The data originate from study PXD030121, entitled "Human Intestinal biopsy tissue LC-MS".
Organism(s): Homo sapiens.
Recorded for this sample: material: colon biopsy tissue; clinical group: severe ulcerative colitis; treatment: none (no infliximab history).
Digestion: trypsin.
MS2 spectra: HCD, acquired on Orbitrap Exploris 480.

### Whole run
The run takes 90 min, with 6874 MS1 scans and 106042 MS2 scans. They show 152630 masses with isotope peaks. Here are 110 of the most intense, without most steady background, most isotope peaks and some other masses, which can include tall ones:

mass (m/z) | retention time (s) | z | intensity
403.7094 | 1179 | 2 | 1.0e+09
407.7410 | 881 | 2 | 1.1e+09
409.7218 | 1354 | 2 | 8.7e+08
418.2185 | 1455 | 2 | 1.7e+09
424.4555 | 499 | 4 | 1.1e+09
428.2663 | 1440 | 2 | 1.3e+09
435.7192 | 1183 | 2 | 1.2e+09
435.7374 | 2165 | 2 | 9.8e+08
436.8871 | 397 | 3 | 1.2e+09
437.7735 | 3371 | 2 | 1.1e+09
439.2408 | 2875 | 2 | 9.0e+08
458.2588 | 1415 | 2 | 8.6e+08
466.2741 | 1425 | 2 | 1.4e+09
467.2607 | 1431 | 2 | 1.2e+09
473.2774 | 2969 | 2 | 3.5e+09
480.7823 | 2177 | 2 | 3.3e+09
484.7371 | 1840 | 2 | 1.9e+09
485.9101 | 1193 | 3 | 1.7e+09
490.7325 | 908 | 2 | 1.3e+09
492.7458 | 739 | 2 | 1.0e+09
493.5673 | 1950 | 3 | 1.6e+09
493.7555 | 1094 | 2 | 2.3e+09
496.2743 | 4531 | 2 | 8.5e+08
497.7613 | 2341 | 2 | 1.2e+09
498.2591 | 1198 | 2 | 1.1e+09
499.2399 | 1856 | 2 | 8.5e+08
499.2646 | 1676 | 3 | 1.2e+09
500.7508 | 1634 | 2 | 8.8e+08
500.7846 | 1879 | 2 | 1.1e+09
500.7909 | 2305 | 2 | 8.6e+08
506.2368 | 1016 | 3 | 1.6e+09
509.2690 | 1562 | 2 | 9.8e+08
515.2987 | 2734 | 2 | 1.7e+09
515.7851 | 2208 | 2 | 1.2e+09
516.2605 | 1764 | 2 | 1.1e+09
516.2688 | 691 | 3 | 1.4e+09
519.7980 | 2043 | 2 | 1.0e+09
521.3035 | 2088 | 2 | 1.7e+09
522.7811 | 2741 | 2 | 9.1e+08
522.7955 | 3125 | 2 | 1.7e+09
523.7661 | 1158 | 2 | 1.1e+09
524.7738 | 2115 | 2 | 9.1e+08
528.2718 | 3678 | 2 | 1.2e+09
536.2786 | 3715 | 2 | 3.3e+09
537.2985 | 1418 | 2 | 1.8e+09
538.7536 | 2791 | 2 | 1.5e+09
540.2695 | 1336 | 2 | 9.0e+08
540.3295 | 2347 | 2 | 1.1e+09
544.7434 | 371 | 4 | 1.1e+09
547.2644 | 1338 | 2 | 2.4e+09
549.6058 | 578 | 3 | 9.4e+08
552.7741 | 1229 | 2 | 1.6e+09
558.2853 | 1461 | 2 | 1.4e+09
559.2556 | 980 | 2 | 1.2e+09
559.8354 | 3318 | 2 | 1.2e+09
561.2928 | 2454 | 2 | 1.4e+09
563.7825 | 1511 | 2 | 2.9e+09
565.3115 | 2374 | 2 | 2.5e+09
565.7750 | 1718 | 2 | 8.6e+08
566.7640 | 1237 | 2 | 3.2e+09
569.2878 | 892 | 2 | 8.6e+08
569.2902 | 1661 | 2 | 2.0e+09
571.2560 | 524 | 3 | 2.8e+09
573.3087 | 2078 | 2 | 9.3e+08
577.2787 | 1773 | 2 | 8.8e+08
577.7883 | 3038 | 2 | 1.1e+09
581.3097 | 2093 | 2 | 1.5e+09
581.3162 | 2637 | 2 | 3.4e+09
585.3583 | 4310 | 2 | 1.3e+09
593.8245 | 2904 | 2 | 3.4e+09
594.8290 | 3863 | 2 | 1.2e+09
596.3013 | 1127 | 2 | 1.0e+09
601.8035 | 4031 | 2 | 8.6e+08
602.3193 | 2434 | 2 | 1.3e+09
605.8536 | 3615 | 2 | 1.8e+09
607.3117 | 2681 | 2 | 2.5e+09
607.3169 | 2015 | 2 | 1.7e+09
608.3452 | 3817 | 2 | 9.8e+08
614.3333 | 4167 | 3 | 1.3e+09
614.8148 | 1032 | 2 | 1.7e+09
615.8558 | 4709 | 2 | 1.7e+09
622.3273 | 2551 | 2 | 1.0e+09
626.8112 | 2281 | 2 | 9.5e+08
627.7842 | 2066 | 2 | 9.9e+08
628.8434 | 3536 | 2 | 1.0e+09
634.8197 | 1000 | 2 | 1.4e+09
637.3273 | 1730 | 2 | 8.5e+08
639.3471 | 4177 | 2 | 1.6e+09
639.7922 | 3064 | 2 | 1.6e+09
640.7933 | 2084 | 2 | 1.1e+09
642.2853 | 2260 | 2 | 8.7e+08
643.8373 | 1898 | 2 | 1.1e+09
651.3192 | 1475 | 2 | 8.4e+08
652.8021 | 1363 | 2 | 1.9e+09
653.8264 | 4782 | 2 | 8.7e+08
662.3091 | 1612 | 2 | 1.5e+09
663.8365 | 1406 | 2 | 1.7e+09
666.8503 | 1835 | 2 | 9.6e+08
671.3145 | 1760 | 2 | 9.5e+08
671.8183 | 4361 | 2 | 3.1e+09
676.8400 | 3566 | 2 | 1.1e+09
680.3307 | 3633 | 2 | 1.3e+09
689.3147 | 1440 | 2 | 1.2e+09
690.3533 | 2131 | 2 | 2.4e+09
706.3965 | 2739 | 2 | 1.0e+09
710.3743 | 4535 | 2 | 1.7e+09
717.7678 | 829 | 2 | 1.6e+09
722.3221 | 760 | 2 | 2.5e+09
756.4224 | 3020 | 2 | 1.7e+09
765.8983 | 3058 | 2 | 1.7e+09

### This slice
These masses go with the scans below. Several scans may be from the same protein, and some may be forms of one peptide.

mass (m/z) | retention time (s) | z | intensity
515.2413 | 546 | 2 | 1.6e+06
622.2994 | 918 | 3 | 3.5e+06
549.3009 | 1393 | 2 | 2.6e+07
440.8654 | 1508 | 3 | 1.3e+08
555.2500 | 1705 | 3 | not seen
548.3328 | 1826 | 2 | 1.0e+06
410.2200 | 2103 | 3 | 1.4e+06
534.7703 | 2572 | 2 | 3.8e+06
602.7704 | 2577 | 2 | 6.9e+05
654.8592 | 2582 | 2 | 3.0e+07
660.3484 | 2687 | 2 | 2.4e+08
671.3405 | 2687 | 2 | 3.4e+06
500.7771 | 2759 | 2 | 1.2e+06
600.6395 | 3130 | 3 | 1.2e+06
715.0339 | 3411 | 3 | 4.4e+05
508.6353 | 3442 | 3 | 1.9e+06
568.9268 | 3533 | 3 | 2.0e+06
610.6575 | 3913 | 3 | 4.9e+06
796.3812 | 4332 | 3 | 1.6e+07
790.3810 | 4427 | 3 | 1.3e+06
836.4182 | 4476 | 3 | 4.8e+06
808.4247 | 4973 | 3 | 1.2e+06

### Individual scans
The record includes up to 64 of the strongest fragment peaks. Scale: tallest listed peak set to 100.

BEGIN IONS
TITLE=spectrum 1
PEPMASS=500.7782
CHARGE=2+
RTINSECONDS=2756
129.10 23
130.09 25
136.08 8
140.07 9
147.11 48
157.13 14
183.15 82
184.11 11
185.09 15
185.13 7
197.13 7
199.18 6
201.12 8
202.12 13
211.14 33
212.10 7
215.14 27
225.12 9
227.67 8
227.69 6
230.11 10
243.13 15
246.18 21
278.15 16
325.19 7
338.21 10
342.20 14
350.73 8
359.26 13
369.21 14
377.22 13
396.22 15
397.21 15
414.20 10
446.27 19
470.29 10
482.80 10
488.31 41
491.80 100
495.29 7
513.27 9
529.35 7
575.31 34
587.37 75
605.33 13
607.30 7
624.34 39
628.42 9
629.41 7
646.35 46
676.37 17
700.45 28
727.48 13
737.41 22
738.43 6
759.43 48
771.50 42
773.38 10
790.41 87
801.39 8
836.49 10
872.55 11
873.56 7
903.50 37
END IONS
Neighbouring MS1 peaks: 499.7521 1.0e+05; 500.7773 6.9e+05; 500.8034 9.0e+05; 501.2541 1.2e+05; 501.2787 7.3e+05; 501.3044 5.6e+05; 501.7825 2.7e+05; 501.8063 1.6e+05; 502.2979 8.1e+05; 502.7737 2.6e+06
Possible identities:
#1 PLNALDVMK, 99%
From: Synaptopodin-2 (SYNPO2, Q9UMS6)
Labelled peaks: 129.10 [y1-H2O] | 130.09 [y1-NH3] | 147.11 [y1] | 183.15 [a2] | 211.14 [b2] | 278.15 [y2] | 325.19 [b3] | 377.22 [y3] | 396.22 [b4] | 414.20 [NALD internal] | 605.33 [y5] | 607.30 [b6-NH3] | 624.34 [b6] | 676.37 [y6] | 773.38 [y7-NH3] | 790.41 [y7] | 903.50 [y8]

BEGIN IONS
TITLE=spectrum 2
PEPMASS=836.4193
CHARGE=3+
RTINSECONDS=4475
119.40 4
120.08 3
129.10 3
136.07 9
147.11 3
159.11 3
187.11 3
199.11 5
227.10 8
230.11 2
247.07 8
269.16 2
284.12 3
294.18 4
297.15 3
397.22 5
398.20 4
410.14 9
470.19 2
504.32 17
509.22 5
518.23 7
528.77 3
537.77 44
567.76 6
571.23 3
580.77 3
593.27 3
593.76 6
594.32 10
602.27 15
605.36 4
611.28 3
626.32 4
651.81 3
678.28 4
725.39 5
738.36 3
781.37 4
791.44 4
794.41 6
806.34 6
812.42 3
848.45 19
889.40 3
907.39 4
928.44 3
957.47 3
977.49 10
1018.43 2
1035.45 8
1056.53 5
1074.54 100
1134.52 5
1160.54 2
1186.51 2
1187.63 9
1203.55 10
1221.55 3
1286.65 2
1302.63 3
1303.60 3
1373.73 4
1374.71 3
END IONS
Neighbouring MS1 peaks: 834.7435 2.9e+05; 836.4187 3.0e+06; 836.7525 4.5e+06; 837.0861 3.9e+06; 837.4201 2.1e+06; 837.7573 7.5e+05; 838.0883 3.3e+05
Possible identities:
#1 MDYPK[Carbamyl]QTQVSVLPEGGETPLFK, 80%
#2 another sequence or form, 20%
From: Gelsolin (GSN, P06396), if the peptide is right
Labelled peaks: 120.08 [imm. F] | 129.10 [y1-H2O] | 136.07 [imm. Y] | 147.11 [y1] | 159.11 [VS-CO internal] | 187.11 [VS internal] | 199.11 [TP internal] | 227.10 [PE internal] | 230.11 [QT internal] | 247.07 [b2] | 269.16 [PK[Carbamyl] internal] | 284.12 [PEG internal] | 294.18 [y2] | 397.22 [PK[Carbamyl]Q internal] | 410.14 [b3] | 470.19 [PEGGE internal] | 504.32 [y4] | 509.22 [b8-H2O 2+] | 518.23 [b8 2+] | 528.77 [y10-H2O 2+] | 537.77 [y10 2+] | 567.76 [b9 2+] | 571.23 [PEGGET internal] | 594.32 [y11 2+] | 602.27 [b10-H2O 2+] | 605.36 [y5] | 611.28 [b10 2+] | 626.32 [PK[Carbamyl]QTQ internal] | 651.81 [b11-H2O 2+] | 678.28 [b5] | 725.39 [PK[Carbamyl]QTQV internal] | 806.34 [b6] | 848.45 [y8] | 907.39 [b7] | 977.49 [y9] | 1018.43 [b8-NH3] | 1035.45 [b8] | 1056.53 [y10-H2O] | 1074.54 [y10] | 1134.52 [b9] | 1187.63 [y11] | 1203.55 [b10-H2O] | 1221.55 [b10] | 1303.60 [b11-NH3] | 1373.73 [y13]

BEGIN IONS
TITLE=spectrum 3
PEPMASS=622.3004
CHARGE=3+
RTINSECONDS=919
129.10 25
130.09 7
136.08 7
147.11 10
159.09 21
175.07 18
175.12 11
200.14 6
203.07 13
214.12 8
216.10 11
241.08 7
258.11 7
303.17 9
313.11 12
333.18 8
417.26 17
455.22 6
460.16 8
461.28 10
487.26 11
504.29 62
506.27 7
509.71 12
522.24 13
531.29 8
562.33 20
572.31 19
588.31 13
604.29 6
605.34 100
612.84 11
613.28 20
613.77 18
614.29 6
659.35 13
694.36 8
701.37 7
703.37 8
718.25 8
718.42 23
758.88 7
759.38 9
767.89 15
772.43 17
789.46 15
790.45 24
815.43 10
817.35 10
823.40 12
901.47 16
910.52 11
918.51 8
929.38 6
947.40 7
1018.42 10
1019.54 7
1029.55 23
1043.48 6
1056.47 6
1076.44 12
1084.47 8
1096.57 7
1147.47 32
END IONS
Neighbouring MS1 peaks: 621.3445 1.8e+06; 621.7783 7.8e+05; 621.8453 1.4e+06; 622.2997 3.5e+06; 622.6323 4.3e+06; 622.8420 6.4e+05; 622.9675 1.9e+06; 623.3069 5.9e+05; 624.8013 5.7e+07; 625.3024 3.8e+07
Possible identities:
#1 DSQEEEKTEALTSAK[Carbamyl]R, 90%
From: Gelsolin (GSN, P06396)
Labelled peaks: 175.07 [a2] | 175.12 [y1] | 203.07 [b2] | 216.10 [SQ internal] | 258.11 [QE internal] | 303.17 [y5 2+] | 313.11 [b3-H2O] | 417.26 [y3] | 460.16 [b4] | 487.26 [y4-NH3] | 504.29 [y4] | 588.31 [y5-NH3] | 605.34 [y5] | 694.36 [y12-H2O 2+] | 703.37 [y12 2+] | 718.25 [b6] | 718.42 [y6] | 758.88 [y13-H2O 2+] | 759.38 [y13-NH3 2+] | 767.89 [y13 2+] | 772.43 [y7-NH3] | 789.46 [y7] | 823.40 [y14-NH3 2+] | 901.47 [y8-NH3] | 929.38 [b8-H2O] | 947.40 [b8] | 1019.54 [y9] | 1076.44 [b9] | 1147.47 [b10]

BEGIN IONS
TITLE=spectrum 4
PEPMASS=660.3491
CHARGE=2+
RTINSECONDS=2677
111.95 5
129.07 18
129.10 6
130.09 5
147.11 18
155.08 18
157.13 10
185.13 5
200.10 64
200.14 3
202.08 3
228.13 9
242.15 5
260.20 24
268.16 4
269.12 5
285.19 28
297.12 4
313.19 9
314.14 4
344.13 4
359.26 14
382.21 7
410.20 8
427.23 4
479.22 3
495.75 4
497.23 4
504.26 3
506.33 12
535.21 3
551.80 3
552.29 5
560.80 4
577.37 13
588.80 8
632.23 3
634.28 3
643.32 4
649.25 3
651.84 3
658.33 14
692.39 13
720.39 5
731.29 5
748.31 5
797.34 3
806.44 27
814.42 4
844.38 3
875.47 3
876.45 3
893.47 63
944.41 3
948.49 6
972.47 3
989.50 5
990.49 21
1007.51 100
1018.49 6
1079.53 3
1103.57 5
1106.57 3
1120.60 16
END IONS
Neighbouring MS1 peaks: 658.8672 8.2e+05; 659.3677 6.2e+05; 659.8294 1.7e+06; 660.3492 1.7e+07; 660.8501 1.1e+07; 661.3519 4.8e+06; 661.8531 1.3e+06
Possible identities:
#1 AGALNSNDAFVLK, 99%
From: Gelsolin (GSN, P06396)
Labelled peaks: 129.07 [b2] | 129.10 [y1-H2O] | 130.09 [y1-NH3] | 147.11 [y1] | 157.13 [AL-CO internal] | 185.13 [AL internal] | 200.10 [b3] | 200.14 [LN-CO internal] | 202.08 [NS internal] | 228.13 [LN internal] | 242.15 [GAL internal] | 260.20 [y2] | 285.19 [a4] | 313.19 [b4] | 359.26 [y3] | 410.20 [b5-NH3] | 427.23 [b5] | 495.75 [y9-NH3 2+] | 497.23 [b6-NH3] | 504.26 [y9 2+] | 506.33 [y4] | 551.80 [y10-H2O 2+] | 552.29 [y10-NH3 2+] | 560.80 [y10 2+] | 577.37 [y5] | 651.84 [p-NH3 2+] | 692.39 [y6] | 797.34 [b9-NH3] | 806.44 [y7] | 875.47 [y8-H2O] | 876.45 [y8-NH3] | 893.47 [y8] | 944.41 [b10-NH3] | 989.50 [y9-H2O] | 990.49 [y9-NH3] | 1007.51 [y9] | 1103.57 [y10-NH3] | 1120.60 [y10]

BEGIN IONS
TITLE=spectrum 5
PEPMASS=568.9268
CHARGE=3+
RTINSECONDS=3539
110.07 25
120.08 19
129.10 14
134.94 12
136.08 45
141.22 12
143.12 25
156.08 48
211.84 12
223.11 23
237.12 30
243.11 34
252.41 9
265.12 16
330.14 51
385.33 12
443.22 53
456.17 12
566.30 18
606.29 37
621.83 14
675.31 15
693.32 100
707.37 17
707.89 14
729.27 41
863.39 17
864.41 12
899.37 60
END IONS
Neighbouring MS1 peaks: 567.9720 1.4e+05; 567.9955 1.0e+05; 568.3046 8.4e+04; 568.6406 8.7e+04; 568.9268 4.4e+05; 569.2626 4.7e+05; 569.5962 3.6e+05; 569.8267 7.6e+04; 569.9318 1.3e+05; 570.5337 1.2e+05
Possible identities:
#1 DPDQTDGLGLSYLSSH, 99%
From: Gelsolin (GSN, P06396)
Labelled peaks: 110.07 [imm. H] | 136.08 [imm. Y] | 156.08 [y1] | 243.11 [y2] | 330.14 [y3] | 443.22 [y4] | 456.17 [b4] | 606.29 [y5] | 675.31 [y6-H2O] | 693.32 [y6] | 729.27 [b7] | 899.37 [b9]

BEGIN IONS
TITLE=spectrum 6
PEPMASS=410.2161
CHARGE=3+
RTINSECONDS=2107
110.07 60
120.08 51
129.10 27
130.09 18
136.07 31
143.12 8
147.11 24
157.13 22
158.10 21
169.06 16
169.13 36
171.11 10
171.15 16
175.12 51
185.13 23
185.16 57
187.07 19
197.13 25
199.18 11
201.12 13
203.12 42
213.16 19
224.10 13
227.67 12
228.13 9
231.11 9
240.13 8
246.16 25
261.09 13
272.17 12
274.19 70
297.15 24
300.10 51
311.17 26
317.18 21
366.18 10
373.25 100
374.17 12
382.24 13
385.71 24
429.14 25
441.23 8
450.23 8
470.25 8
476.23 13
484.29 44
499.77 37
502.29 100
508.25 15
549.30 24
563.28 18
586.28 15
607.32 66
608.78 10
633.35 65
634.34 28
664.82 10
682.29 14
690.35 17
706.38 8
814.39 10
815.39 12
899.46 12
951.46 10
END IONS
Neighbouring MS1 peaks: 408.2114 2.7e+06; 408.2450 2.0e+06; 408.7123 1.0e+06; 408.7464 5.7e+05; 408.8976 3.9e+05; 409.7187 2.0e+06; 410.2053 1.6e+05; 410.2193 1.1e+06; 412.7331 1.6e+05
Possible identities:
#1 MVVEHPEFLK, 99%
From: Gelsolin (GSN, P06396)
Labelled peaks: 110.07 [imm. H] | 120.08 [imm. F] | 129.10 [y1-H2O] | 130.09 [y1-NH3] | 147.11 [y1] | 203.12 [a2] | 231.11 [b2] | 317.18 [y5 2+] | 374.17 [PEF internal] | 385.71 [y6 2+] | 441.23 [y7-H2O 2+] | 450.23 [y7 2+] | 476.23 [b8-H2O 2+] | 499.77 [y8 2+] | 549.30 [y9 2+] | 633.35 [y5] | 899.46 [y7]

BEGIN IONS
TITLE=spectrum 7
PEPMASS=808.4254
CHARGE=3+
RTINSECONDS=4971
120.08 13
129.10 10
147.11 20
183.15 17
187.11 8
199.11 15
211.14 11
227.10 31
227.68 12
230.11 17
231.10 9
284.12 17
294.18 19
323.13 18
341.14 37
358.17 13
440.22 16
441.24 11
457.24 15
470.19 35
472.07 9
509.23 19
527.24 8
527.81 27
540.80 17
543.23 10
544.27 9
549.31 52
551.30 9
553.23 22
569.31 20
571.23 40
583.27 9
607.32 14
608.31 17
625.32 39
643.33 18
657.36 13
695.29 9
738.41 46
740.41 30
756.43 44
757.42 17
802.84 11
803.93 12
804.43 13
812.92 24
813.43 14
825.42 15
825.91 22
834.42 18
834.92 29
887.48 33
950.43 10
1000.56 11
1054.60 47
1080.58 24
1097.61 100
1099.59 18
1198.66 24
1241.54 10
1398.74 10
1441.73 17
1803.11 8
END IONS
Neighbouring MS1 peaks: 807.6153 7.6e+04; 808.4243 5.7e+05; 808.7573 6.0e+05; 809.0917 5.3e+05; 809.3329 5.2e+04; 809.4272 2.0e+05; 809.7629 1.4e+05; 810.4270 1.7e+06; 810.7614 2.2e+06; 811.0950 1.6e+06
Possible identities:
#1 QTQVSVLPEGGETPLFK[Carbamyl]QFFK, 90%
From: Gelsolin (GSN, P06396)
Labelled peaks: 120.08 [imm. F] | 129.10 [y1-H2O] | 147.11 [y1] | 183.15 [LP-CO internal] | 187.11 [VS internal] | 199.11 [TP internal] | 211.14 [LP internal] | 227.10 [PE internal] | 230.11 [b2] | 231.10 [ET internal] | 284.12 [PEG internal] | 294.18 [y2] | 341.14 [b3-NH3] | 358.17 [b3] | 440.22 [b4-NH3] | 441.24 [y3] | 457.24 [b4] | 470.19 [PEGGE internal] | 527.24 [b5-NH3] | 540.80 [y8-NH3 2+] | 544.27 [b5] | 549.31 [y8 2+] | 551.30 [y4-H2O] | 569.31 [y4] | 625.32 [b6-H2O] | 643.33 [b6] | 738.41 [b7-H2O] | 740.41 [y5] | 756.43 [b7] | 825.42 [y14-H2O 2+] | 825.91 [y14-NH3 2+] | 834.42 [y14 2+] | 834.92 [y14 2+ 13C] | 887.48 [y6] | 1000.56 [y7] | 1080.58 [y8-NH3] | 1097.61 [y8] | 1198.66 [y9] | 1441.73 [y12]

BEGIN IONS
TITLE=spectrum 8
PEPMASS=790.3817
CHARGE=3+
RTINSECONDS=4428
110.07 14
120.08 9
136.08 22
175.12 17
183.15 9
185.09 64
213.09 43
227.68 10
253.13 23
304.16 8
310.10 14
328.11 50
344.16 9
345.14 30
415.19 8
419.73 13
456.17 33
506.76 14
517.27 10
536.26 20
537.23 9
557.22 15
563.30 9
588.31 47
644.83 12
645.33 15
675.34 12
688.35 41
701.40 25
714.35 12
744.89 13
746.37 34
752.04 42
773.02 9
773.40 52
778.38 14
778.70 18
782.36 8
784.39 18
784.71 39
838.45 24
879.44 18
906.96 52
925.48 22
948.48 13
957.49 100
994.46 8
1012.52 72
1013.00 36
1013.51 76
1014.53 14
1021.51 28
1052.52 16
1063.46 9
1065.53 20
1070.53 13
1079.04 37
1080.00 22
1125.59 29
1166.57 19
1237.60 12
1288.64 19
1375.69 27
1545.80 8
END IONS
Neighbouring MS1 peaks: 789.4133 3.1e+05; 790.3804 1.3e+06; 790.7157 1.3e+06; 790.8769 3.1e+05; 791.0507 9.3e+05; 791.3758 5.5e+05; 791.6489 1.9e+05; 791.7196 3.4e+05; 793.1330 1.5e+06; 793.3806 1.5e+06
Possible identities:
#1 DPDQTD[Dehydrated]GLGLSYLSSHIANVER, 85%
#2 another sequence or form, 15%
From: Gelsolin (GSN, P06396)
Labelled peaks: 110.07 [imm. H] | 136.08 [imm. Y] | 175.12 [y1] | 185.09 [a2] | 213.09 [b2] | 304.16 [y2] | 310.10 [b3-H2O] | 328.11 [b3] | 345.14 [DQT internal] | 419.73 [y7 2+] | 456.17 [b4] | 506.76 [y9 2+] | 517.27 [y4] | 557.22 [b5] | 563.30 [y10 2+] | 588.31 [y5] | 644.83 [y11 2+] | 645.33 [y11 2+ 13C] | 688.35 [y12 2+] | 701.40 [y6] | 744.89 [y13 2+] | 752.04 [y21 3+] | 773.40 [y14 2+] | 784.39 [p-H2O 3+] | 784.71 [p-NH3 3+] | 838.45 [y7] | 906.96 [y17 2+] | 925.48 [y8] | 948.48 [y18-H2O 2+] | 957.49 [y18 2+] | 994.46 [b10] | 1012.52 [y9] | 1013.00 [y19-NH3 2+] | 1013.51 [y19-NH3 2+ 13C] | 1021.51 [y19 2+] | 1063.46 [b11-H2O] | 1070.53 [y20-NH3 2+] | 1079.04 [y20 2+] | 1125.59 [y10] | 1288.64 [y11] | 1375.69 [y12] | 1545.80 [y14]

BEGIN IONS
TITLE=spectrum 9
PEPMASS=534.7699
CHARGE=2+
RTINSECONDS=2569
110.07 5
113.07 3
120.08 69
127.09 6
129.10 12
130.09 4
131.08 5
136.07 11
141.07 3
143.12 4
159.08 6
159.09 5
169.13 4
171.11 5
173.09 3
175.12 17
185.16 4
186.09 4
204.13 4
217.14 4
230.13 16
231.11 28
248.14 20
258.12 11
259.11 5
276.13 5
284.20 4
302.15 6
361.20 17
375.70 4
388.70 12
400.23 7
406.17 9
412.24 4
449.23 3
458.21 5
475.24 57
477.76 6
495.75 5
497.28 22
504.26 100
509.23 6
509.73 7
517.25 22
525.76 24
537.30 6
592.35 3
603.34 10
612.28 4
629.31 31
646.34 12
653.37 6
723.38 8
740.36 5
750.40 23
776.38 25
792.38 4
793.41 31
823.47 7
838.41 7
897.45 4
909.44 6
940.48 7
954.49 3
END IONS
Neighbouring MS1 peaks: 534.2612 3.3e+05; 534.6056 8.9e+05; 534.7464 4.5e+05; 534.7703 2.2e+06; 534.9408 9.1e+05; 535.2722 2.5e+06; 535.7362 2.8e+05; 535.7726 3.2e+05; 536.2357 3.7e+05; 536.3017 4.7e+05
Possible identities:
#1 QFFK[Carbamyl]NWR, 90%
From: Gelsolin (GSN, P06396)
Labelled peaks: 120.08 [imm. F] | 159.09 [imm. W] | 175.12 [y1] | 248.14 [a2] | 258.12 [b2-H2O] | 259.11 [b2-NH3] | 276.13 [b2] | 361.20 [y2] | 388.70 [y5-NH3 2+] | 406.17 [b3-NH3] | 458.21 [y3-NH3] | 475.24 [y3] | 525.76 [p-H2O 2+] | 629.31 [y4-NH3] | 646.34 [y4] | 776.38 [y5-NH3] | 793.41 [y5] | 940.48 [y6]

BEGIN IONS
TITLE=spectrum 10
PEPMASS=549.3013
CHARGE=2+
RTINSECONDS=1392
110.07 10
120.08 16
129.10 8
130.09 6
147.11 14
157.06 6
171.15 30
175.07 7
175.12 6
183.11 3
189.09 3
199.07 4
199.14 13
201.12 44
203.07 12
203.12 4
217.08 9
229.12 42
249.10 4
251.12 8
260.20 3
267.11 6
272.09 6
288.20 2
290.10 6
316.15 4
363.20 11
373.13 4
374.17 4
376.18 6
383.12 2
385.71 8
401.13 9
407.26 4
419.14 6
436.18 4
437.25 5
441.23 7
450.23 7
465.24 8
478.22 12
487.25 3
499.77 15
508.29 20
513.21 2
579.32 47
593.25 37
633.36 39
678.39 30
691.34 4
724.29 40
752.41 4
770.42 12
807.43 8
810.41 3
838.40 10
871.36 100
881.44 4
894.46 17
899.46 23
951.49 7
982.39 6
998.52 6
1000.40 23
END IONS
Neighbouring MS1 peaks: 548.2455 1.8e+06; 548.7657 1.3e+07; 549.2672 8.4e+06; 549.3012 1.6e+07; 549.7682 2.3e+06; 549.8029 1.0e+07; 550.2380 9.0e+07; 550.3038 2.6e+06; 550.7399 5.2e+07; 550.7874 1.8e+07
Compared with scan 6, this peptide measures about 131.04 Da lighter. The peaks in common include scan 6's y1, y5, y6 2+, y7, y7 2+ and y8 2+.
Possible identities:
#1 VVEHPEFLK, 99%
From: Gelsolin (GSN, P06396)
Labelled peaks: 110.07 [imm. H] | 120.08 [imm. F] | 129.10 [y1-H2O] | 130.09 [y1-NH3] | 147.11 [y1] | 171.15 [a2] | 199.14 [b2] | 260.20 [y2] | 374.17 [PEF internal] | 385.71 [y6 2+] | 407.26 [y3] | 437.25 [a4] | 441.23 [y7-H2O 2+] | 450.23 [y7 2+] | 465.24 [b4] | 487.25 [PEFL internal] | 499.77 [y8 2+] | 633.36 [y5] | 691.34 [b6] | 752.41 [y6-H2O] | 770.42 [y6] | 810.41 [a7] | 838.40 [b7] | 881.44 [y7-H2O] | 899.46 [y7] | 951.49 [b8] | 998.52 [y8]
Looks chimeric with: SDSEVAGYIR, charge 2, m/z 548.77; its peaks: 175.12 [y1] | 203.07 [b2] | 288.20 [y2] | 290.10 [b3] | 419.14 [b4] | 508.29 [y4] | 579.32 [y5] | 678.39 [y6] | 807.43 [y7] | 894.46 [y8]

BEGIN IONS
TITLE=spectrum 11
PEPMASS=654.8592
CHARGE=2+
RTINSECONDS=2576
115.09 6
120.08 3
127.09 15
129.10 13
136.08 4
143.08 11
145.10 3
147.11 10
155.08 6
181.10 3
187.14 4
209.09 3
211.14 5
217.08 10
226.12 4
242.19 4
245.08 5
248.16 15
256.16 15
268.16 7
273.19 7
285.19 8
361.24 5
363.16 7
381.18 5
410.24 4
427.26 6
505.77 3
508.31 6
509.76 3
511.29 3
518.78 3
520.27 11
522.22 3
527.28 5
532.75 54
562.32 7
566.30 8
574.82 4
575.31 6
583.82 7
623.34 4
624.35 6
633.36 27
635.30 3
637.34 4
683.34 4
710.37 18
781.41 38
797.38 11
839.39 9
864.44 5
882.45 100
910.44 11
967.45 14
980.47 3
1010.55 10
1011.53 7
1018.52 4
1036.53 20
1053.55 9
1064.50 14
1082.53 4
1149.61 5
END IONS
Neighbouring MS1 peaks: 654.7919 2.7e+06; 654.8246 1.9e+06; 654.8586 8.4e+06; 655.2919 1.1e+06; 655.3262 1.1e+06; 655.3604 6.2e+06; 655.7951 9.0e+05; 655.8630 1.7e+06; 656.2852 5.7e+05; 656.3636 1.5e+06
Possible identities:
#1 AALK[Carbamyl]TASDFITK, 90%
From: Gelsolin (GSN, P06396)
Labelled peaks: 115.09 [a2] | 120.08 [imm. F] | 129.10 [y1-H2O] | 143.08 [b2] | 147.11 [y1] | 248.16 [y2] | 256.16 [b3] | 285.19 [LK[Carbamyl] internal] | 361.24 [y3] | 410.24 [b4-NH3] | 427.26 [b4] | 508.31 [y4] | 511.29 [b5-NH3] | 527.28 [y9 2+] | 574.82 [y10-H2O 2+] | 575.31 [y10-NH3 2+] | 583.82 [y10 2+] | 710.37 [y6] | 781.41 [y7] | 864.44 [y8-H2O] | 882.45 [y8] | 1036.53 [y9-NH3] | 1053.55 [y9] | 1149.61 [y10-NH3]

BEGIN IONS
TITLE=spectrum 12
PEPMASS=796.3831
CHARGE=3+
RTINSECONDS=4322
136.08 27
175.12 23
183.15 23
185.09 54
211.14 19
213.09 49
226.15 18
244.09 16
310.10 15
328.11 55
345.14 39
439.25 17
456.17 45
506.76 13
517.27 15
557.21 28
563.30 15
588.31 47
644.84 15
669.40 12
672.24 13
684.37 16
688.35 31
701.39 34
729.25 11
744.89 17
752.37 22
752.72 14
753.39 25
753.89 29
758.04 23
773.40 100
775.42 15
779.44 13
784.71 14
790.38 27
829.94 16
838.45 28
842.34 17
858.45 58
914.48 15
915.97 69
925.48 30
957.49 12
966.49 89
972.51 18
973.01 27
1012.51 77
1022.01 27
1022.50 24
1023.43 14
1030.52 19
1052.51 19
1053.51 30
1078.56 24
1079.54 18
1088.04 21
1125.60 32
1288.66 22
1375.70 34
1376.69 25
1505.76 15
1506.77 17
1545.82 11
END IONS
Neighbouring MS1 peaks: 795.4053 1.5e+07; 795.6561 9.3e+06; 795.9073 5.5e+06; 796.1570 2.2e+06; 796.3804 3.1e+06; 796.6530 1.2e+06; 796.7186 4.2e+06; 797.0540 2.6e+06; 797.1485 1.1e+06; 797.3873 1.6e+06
Compared with scan 8, the neutral mass is about 18.00 Da heavier. Recurring here: scan 8's y10, y10 2+, y11, y11 2+, y12, y12 2+, y13 2+ and y14 2+. Moved by the same mass, divided by the ion's charge: scan 8's y17 2+ to 915.97, y18 2+ to 966.49, y19 2+ to 1030.52, y20 2+ to 1088.04, y21 3+ to 758.04.
Possible identities:
#1 DPDQTDGLGLSYLSSHIANVER, 99%
From: Gelsolin (GSN, P06396)
Labelled peaks: 136.08 [imm. Y] | 175.12 [y1] | 185.09 [a2] | 213.09 [b2] | 244.09 [DQ internal] | 310.10 [b3-H2O] | 328.11 [b3] | 345.14 [DQT internal] | 456.17 [b4] | 506.76 [y9 2+] | 517.27 [y4] | 557.21 [b5] | 563.30 [y10 2+] | 588.31 [y5] | 644.84 [y11 2+] | 672.24 [b6] | 684.37 [y6-NH3] | 688.35 [y12 2+] | 701.39 [y6] | 744.89 [y13 2+] | 758.04 [y21 3+] | 773.40 [y14 2+] | 790.38 [p-H2O 3+] | 829.94 [y15 2+] | 838.45 [y7] | 842.34 [b8] | 858.45 [y16 2+] | 915.97 [y17 2+] | 925.48 [y8] | 957.49 [y18-H2O 2+] | 966.49 [y18 2+] | 1012.51 [y9] | 1022.01 [y19-NH3 2+] | 1030.52 [y19 2+] | 1088.04 [y20 2+] | 1125.60 [y10] | 1288.66 [y11] | 1375.70 [y12]

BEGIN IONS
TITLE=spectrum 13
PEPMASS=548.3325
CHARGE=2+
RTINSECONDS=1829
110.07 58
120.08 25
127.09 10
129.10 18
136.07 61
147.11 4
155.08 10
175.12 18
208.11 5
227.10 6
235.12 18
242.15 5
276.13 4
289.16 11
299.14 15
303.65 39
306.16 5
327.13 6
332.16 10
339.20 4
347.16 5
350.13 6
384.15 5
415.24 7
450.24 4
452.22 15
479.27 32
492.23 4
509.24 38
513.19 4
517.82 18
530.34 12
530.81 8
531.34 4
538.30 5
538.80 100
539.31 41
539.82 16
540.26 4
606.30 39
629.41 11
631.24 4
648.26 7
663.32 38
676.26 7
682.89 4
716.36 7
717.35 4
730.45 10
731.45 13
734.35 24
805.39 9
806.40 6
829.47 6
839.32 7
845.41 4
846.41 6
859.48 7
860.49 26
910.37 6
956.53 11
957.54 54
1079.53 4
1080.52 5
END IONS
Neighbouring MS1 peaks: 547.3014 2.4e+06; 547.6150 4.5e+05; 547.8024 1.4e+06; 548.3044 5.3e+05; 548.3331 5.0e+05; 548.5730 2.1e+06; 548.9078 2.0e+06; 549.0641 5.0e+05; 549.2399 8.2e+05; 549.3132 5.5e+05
Possible identities:
#1 QPLQVAK[Carbamyl]IR, 40%
#2 another sequence or form, 60%
From: Synaptopodin-2 (SYNPO2, Q9UMS6), if the peptide is right
Labelled peaks: 175.12 [y1] | 208.11 [b2-H2O] | 339.20 [b3] | 450.24 [b4-NH3] | 530.34 [y4] | 539.82 [p-NH3 2+] | 629.41 [y5]

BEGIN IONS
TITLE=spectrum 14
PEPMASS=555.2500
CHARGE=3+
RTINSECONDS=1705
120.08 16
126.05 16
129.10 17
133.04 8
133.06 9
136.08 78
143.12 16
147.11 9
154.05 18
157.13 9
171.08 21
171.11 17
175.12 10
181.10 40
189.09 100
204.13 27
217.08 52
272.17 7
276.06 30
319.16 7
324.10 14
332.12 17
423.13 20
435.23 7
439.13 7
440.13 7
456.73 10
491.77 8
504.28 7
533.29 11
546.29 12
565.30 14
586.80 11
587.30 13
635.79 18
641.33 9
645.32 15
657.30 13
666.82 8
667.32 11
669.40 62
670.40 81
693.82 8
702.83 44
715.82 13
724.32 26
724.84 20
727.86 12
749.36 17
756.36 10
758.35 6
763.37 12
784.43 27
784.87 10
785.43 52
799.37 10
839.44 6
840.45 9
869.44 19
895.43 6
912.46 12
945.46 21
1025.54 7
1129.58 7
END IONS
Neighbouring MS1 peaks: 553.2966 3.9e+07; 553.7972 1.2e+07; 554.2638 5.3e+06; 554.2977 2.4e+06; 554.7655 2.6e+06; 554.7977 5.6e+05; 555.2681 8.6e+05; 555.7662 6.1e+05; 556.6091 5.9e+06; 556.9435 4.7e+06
Possible identities: none found

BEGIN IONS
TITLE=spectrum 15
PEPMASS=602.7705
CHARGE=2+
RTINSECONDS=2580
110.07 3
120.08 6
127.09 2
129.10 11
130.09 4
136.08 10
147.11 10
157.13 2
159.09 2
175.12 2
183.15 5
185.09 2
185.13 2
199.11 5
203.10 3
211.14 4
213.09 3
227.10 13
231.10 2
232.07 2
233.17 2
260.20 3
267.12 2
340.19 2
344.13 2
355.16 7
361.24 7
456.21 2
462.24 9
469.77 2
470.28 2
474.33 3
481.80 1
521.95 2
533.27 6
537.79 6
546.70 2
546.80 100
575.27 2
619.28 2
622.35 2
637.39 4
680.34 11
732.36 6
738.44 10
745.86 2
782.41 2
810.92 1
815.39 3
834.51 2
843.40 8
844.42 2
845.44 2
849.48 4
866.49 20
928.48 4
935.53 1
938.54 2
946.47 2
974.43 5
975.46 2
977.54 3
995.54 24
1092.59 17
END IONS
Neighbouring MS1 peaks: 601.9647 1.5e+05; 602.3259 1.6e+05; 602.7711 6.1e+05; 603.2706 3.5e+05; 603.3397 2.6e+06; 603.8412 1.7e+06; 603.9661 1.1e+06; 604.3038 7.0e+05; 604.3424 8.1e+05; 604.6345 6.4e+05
Possible identities:
#1 ETMYFAPSMK, 99%
From: H/ACA ribonucleoprotein complex non-core subunit NAF1 (NAF1, Q96HR8)
Labelled peaks: 120.08 [imm. F] | 129.10 [y1-H2O] | 130.09 [y1-NH3] | 136.08 [imm. Y] | 147.11 [y1] | 203.10 [a2] | 213.09 [b2-H2O] | 231.10 [b2] | 344.13 [b3-H2O] | 462.24 [y4] | 533.27 [y5] | 680.34 [y6] | 843.40 [y7]
Looks chimeric with: IPEQTYITLK, charge 2, m/z 603.34; its peaks: 211.14 [b2] | 260.20 [y2] | 340.19 [b3] | 361.24 [y3] | 474.33 [y4] | 732.36 [b6] | 738.44 [y6] | 845.44 [b7] | 866.49 [y7] | 995.54 [y8] | 1092.59 [y9]

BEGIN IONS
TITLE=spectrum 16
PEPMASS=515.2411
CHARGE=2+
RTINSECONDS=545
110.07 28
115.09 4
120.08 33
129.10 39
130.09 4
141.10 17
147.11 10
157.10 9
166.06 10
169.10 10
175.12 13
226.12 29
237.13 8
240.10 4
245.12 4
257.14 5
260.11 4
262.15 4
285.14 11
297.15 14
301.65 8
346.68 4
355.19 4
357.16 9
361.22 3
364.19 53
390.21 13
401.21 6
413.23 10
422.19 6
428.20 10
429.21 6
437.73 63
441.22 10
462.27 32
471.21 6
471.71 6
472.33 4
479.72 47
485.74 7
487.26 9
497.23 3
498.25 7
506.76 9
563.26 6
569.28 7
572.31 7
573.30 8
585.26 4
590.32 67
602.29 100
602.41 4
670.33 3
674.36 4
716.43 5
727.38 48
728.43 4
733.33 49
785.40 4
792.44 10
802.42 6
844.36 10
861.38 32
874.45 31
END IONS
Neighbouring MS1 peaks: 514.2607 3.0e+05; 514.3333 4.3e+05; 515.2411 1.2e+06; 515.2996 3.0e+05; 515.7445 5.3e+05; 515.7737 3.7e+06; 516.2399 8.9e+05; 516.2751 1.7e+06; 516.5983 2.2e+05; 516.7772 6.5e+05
Possible identities:
#1 APQMPDSQR, 99%
From: Synaptopodin-2 (SYNPO2, Q9UMS6)
Labelled peaks: 141.10 [a2] | 169.10 [b2] | 175.12 [y1] | 297.15 [b3] | 301.65 [y5 2+] | 357.16 [PQM internal] | 390.21 [y3] | 422.19 [y7-H2O 2+] | 428.20 [b4] | 471.21 [y8-NH3 2+] | 471.71 [y8-NH3 2+ 13C] | 479.72 [y8 2+] | 585.26 [y5-NH3] | 602.29 [y5] | 733.33 [y6] | 844.36 [y7-NH3] | 861.38 [y7]
Looks chimeric with: GVFHQTVSR, charge 2, m/z 515.77; its peaks: 157.10 [b2] | 262.15 [y2] | 361.22 [y3] | 441.22 [b4] | 462.27 [y4] | 569.28 [b5] | 590.32 [y5] | 670.33 [b6] | 727.38 [y6] | 874.45 [y7]

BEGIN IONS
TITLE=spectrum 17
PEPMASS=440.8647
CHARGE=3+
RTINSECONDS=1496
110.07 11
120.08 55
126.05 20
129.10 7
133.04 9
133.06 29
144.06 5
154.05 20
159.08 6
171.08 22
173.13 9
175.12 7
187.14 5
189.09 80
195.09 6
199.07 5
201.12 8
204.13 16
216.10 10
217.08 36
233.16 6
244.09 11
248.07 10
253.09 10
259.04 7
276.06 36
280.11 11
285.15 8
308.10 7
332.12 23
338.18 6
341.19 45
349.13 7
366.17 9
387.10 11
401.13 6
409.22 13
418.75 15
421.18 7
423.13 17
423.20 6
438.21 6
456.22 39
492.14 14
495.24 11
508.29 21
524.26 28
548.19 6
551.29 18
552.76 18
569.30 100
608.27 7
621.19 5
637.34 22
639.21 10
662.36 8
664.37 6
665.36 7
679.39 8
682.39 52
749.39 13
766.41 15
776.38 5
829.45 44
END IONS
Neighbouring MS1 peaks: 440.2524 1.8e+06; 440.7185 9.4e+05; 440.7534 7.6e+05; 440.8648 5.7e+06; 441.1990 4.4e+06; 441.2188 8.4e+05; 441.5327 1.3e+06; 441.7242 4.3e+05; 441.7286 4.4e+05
Possible identities:
#1 SEDC[Carbamidomethyl]FILDHGK, 99%
From: Gelsolin (GSN, P06396)
Labelled peaks: 110.07 [imm. H] | 120.08 [imm. F] | 129.10 [y1-H2O] | 133.04 [imm. C(cam)] | 189.09 [a2] | 195.09 [HG internal] | 199.07 [b2-H2O] | 204.13 [y2] | 217.08 [b2] | 248.07 [DC[Carbamidomethyl]-CO internal] | 253.09 [DH internal] | 276.06 [DC[Carbamidomethyl] internal] | 280.11 [C[Carbamidomethyl]F-CO internal] | 285.15 [y5 2+] | 308.10 [C[Carbamidomethyl]F internal] | 341.19 [y3] | 366.17 [LDH internal] | 423.13 [DC[Carbamidomethyl]F internal] | 423.20 [LDHG internal] | 438.21 [y4-H2O] | 456.22 [y4] | 492.14 [b4] | 495.24 [y8 2+] | 551.29 [y5-H2O] | 552.76 [y9 2+] | 569.30 [y5] | 608.27 [y10-H2O 2+] | 621.19 [b5-H2O] | 639.21 [b5] | 664.37 [y6-H2O] | 665.36 [y6-NH3] | 682.39 [y6] | 829.45 [y7]

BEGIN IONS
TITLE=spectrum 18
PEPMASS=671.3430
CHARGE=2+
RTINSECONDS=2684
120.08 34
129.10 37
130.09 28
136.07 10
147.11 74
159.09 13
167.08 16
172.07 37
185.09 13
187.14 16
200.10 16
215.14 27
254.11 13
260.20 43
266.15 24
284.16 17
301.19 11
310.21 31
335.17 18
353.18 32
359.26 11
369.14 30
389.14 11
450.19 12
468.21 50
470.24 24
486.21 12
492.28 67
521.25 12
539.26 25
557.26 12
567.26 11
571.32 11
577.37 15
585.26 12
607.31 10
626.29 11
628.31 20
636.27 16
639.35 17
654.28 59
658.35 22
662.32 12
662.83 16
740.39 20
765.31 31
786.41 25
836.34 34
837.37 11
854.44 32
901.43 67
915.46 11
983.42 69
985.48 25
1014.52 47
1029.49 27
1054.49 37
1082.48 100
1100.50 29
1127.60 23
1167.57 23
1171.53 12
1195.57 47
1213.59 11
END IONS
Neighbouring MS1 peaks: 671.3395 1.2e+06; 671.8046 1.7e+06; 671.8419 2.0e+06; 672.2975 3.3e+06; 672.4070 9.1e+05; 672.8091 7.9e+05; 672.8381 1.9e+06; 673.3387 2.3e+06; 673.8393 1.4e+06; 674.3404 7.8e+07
Compared with scan 4, the neutral mass is about 21.99 Da heavier. Recurring here: that scan's b3, y1, y2, y3 and y5. Moved by the same mass: that scan's y8 to 915.46, y9 to 1029.49.
Possible identities:
#1 AGALNSNDAFVLK, carrying a sodium ion in place of a proton (+21.982 Da) at an undetermined site, 90%
From: Gelsolin (GSN, P06396)
Labelled peaks: 120.08 [imm. F] | 129.10 [y1-H2O] | 130.09 [y1-NH3] | 147.11 [y1] | 200.10 [b3] | 260.20 [y2] | 359.26 [y3] | 577.37 [y5] | 607.31 [y11 2+] | 628.31 [b7] | 662.83 [p-NH3 2+] | 765.31 [b8] | 836.34 [b9] | 915.46 [y8] | 983.42 [b10] | 1029.49 [y9] | 1054.49 [a11] | 1082.48 [b11] | 1167.57 [a12] | 1195.57 [b12]

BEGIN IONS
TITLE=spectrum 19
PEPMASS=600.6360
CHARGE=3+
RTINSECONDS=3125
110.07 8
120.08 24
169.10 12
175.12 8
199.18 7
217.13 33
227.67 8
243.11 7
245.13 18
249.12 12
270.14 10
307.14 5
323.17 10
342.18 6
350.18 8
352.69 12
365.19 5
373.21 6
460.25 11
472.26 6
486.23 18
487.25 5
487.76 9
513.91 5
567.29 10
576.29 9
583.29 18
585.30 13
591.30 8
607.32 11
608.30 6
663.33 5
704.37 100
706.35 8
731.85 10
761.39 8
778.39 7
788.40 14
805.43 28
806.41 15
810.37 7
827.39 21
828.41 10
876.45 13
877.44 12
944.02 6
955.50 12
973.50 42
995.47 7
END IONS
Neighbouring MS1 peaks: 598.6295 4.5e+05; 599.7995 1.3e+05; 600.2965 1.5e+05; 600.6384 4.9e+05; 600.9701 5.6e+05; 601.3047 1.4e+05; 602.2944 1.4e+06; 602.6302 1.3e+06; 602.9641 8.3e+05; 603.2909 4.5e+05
Possible identities:
#1 PFPGSVNQPATPFSPTR, 99%
From: Synaptopodin-2 (SYNPO2, Q9UMS6)
Labelled peaks: 120.08 [imm. F] | 169.10 [PA internal] | 175.12 [y1] | 217.13 [a2] | 243.11 [NQ internal] | 245.13 [b2] | 270.14 [PAT internal] | 342.18 [b3] | 352.69 [y6 2+] | 373.21 [y3] | 460.25 [y4] | 486.23 [b5] | 487.25 [y9 2+] | 567.29 [b6-H2O] | 585.30 [b6] | 607.32 [y5] | 608.30 [y11 2+] | 704.37 [y6] | 778.39 [y15 2+] | 788.40 [y7-NH3] | 805.43 [y7] | 810.37 [b8-NH3] | 827.39 [b8] | 876.45 [y8] | 955.50 [y9-H2O] | 973.50 [y9] | 995.47 [b10]

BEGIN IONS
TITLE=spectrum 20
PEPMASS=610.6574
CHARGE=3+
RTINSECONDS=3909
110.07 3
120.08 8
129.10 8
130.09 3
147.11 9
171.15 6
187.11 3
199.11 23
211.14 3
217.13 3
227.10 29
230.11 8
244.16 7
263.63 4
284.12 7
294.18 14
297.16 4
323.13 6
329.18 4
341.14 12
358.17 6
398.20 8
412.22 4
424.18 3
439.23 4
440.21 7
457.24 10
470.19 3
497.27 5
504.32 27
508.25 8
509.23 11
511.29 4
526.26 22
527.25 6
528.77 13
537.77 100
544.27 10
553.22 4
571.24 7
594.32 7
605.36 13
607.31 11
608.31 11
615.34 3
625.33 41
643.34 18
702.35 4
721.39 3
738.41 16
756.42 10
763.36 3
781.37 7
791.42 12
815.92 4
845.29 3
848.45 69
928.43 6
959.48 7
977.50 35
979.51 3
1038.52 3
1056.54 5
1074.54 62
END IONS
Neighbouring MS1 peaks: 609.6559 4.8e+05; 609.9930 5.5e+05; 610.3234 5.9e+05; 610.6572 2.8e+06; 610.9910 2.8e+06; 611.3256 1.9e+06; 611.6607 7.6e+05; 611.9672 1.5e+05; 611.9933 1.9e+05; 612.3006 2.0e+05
Relative to scan 7, this peptide measures about 593.30 Da lighter. Recurring here: that scan's b2, b3, b4, b5, b6, b7, y1 and y2. Shifted by that mass, divided by the ion's charge: that scan's y8 to 504.32 (y4 here), y9 to 605.36 (y5 here), y12 to 848.45 (y8 here), y14 2+ to 537.77 (y10 2+ here).
Possible identities:
#1 QTQVSVLPEGGETPLFK, 99%
From: Gelsolin (GSN, P06396)
Labelled peaks: 120.08 [imm. F] | 129.10 [y1-H2O] | 130.09 [y1-NH3] | 147.11 [y1] | 187.11 [VS internal] | 199.11 [TP internal] | 211.14 [LP internal] | 227.10 [PE internal] | 230.11 [b2] | 284.12 [PEG internal] | 294.18 [y2] | 329.18 [TQV internal] | 341.14 [b3-NH3] | 358.17 [b3] | 439.23 [b4-H2O] | 440.21 [b4-NH3] | 457.24 [b4] | 470.19 [PEGGE internal] | 504.32 [y4] | 526.26 [b5-H2O] | 527.25 [b5-NH3] | 528.77 [y10-H2O 2+] | 537.77 [y10 2+] | 544.27 [b5] | 571.24 [PEGGET internal] | 594.32 [y11 2+] | 605.36 [y5] | 615.34 [a6] | 625.33 [b6-H2O] | 643.34 [b6] | 738.41 [b7-H2O] | 756.42 [b7] | 791.42 [y7] | 848.45 [y8] | 959.48 [y9-H2O] | 977.50 [y9] | 1056.54 [y10-H2O] | 1074.54 [y10]

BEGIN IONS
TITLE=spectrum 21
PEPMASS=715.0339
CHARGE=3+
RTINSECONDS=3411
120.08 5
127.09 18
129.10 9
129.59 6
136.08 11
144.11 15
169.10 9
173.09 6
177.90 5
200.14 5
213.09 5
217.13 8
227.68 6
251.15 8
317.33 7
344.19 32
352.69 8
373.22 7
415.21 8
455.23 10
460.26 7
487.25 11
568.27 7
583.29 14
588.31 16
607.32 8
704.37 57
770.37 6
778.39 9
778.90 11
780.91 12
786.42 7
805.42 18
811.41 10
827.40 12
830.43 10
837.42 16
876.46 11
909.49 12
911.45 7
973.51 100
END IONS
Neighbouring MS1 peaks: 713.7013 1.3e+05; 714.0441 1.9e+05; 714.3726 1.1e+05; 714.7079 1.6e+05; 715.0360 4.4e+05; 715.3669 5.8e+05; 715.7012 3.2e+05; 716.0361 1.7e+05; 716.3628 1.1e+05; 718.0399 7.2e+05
Compared with scan 19, this peptide measures about 343.19 Da heavier. Shared peaks include scan 19's y5, y6, y6 2+, y7, y8, y9, y9 2+ and y15 2+. Shifted by that mass: scan 19's b2 to 588.31 (b5 here).
Possible identities:
#1 TAK[Carbamyl]PFPGSVNQPATPFSPTR, 85%
#2 [Carbamyl]-TAKPFPGSVNQPATPFSPTR, 5%
Positional isomers that this scan does not fully resolve.
From: Synaptopodin-2 (SYNPO2, Q9UMS6)
Labelled peaks (first sequence): 120.08 [imm. F] | 169.10 [PA internal] | 173.09 [b2] | 344.19 [b3] | 352.69 [y6 2+] | 373.22 [y3] | 415.21 [b8 2+] | 460.26 [y4] | 487.25 [y9 2+] | 583.29 [PGSVNQ internal] | 588.31 [b5] | 607.32 [y5] | 704.37 [y6] | 778.39 [y15 2+] | 778.90 [y15 2+ 13C] | 805.42 [y7] | 811.41 [b8-H2O] | 876.46 [y8] | 911.45 [b9-NH3] | 973.51 [y9]

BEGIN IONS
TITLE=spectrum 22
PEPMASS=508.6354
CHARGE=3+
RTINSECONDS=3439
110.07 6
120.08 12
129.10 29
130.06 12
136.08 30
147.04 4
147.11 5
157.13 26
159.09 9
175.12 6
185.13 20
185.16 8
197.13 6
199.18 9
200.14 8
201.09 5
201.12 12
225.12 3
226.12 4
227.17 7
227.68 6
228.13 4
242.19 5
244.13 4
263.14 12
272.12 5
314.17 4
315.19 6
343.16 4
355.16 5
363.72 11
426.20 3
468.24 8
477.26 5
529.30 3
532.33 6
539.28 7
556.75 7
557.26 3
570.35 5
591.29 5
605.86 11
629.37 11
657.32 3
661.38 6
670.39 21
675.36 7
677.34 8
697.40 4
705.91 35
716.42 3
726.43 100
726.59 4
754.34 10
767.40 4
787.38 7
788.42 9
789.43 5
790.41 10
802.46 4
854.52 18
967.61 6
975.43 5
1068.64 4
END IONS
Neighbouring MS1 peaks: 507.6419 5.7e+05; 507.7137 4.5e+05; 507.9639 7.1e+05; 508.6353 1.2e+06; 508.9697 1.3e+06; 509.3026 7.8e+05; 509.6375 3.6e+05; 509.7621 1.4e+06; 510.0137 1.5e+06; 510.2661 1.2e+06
Possible identities:
#1 IAEAATLKPPPFLR, 99%
From: Carbohydrate sulfotransferase 6 (CHST6, Q9GZX3) (or a close relative)
Labelled peaks: 120.08 [imm. F] | 157.13 [a2] | 175.12 [y1] | 185.13 [b2] | 201.09 [AE internal] | 226.12 [AAT-H2O internal] | 242.19 [LK internal] | 244.13 [AAT internal] | 272.12 [AEA internal] | 314.17 [b3] | 315.19 [y5 2+] | 343.16 [AEAA internal] | 363.72 [y6 2+] | 532.33 [y4] | 539.28 [b6-H2O] | 570.35 [y10 2+] | 605.86 [y11 2+] | 629.37 [y5] | 661.38 [y12-H2O 2+] | 670.39 [y12 2+] | 697.40 [y13-NH3 2+] | 705.91 [y13 2+] | 726.43 [y6] | 854.52 [y7] | 967.61 [y8] | 1068.64 [y9]

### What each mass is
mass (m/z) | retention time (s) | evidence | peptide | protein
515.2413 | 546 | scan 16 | APQMPDSQR | SYNPO2
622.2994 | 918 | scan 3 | DSQEEEKTEALTSAK[Carbamyl]R | GSN
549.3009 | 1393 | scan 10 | VVEHPEFLK | GSN
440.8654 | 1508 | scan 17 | SEDC[Carbamidomethyl]FILDHGK | GSN
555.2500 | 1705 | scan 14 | unassigned | -
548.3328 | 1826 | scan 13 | QPLQVAK[Carbamyl]IR (only a guess) | SYNPO2, if the peptide is right
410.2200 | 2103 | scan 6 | MVVEHPEFLK | GSN
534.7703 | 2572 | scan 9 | QFFK[Carbamyl]NWR | GSN
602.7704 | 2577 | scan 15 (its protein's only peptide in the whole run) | ETMYFAPSMK | NAF1 (rests on one peptide)
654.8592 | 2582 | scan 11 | AALK[Carbamyl]TASDFITK | GSN
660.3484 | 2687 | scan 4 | AGALNSNDAFVLK | GSN
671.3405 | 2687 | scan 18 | AGALNSNDAFVLK with a sodium ion in place of a proton (+21.982 Da) (unlocalised) | GSN
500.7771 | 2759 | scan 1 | PLNALDVMK | SYNPO2
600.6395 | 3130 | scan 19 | PFPGSVNQPATPFSPTR | SYNPO2
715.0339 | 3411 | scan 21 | TAK[Carbamyl]PFPGSVNQPATPFSPTR (site uncertain) | SYNPO2
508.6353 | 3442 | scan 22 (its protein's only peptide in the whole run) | IAEAATLKPPPFLR | CHST6 (or a close relative) (rests on one peptide)
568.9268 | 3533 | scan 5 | DPDQTDGLGLSYLSSH | GSN
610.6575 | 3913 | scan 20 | QTQVSVLPEGGETPLFK | GSN
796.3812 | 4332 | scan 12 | DPDQTDGLGLSYLSSHIANVER | GSN
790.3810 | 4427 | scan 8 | DPDQTD[Dehydrated]GLGLSYLSSHIANVER | GSN
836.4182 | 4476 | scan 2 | MDYPK[Carbamyl]QTQVSVLPEGGETPLFK (uncertain) | GSN, if the peptide is right
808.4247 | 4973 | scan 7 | QTQVSVLPEGGETPLFK[Carbamyl]QFFK | GSN

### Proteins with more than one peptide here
- Scans 1, 16, 19 and 21: 4 peptides of Synaptopodin-2 (SYNPO2, Q9UMS6). These scans cover residues 167-175, 588-607 and 958-966 of its 1093 residues. Scan 13 may belong here too.
- Scans 3, 4, 5, 6, 7, 8, 9, 10, 11, 12, 17, 18 and 20: 11 peptides of Gelsolin (GSN, P06396). These scans cover residues 52-61, 328-338, 357-368, 374-419, 585-597 and 714-729 of its 782 residues. Scan 2 may belong here too.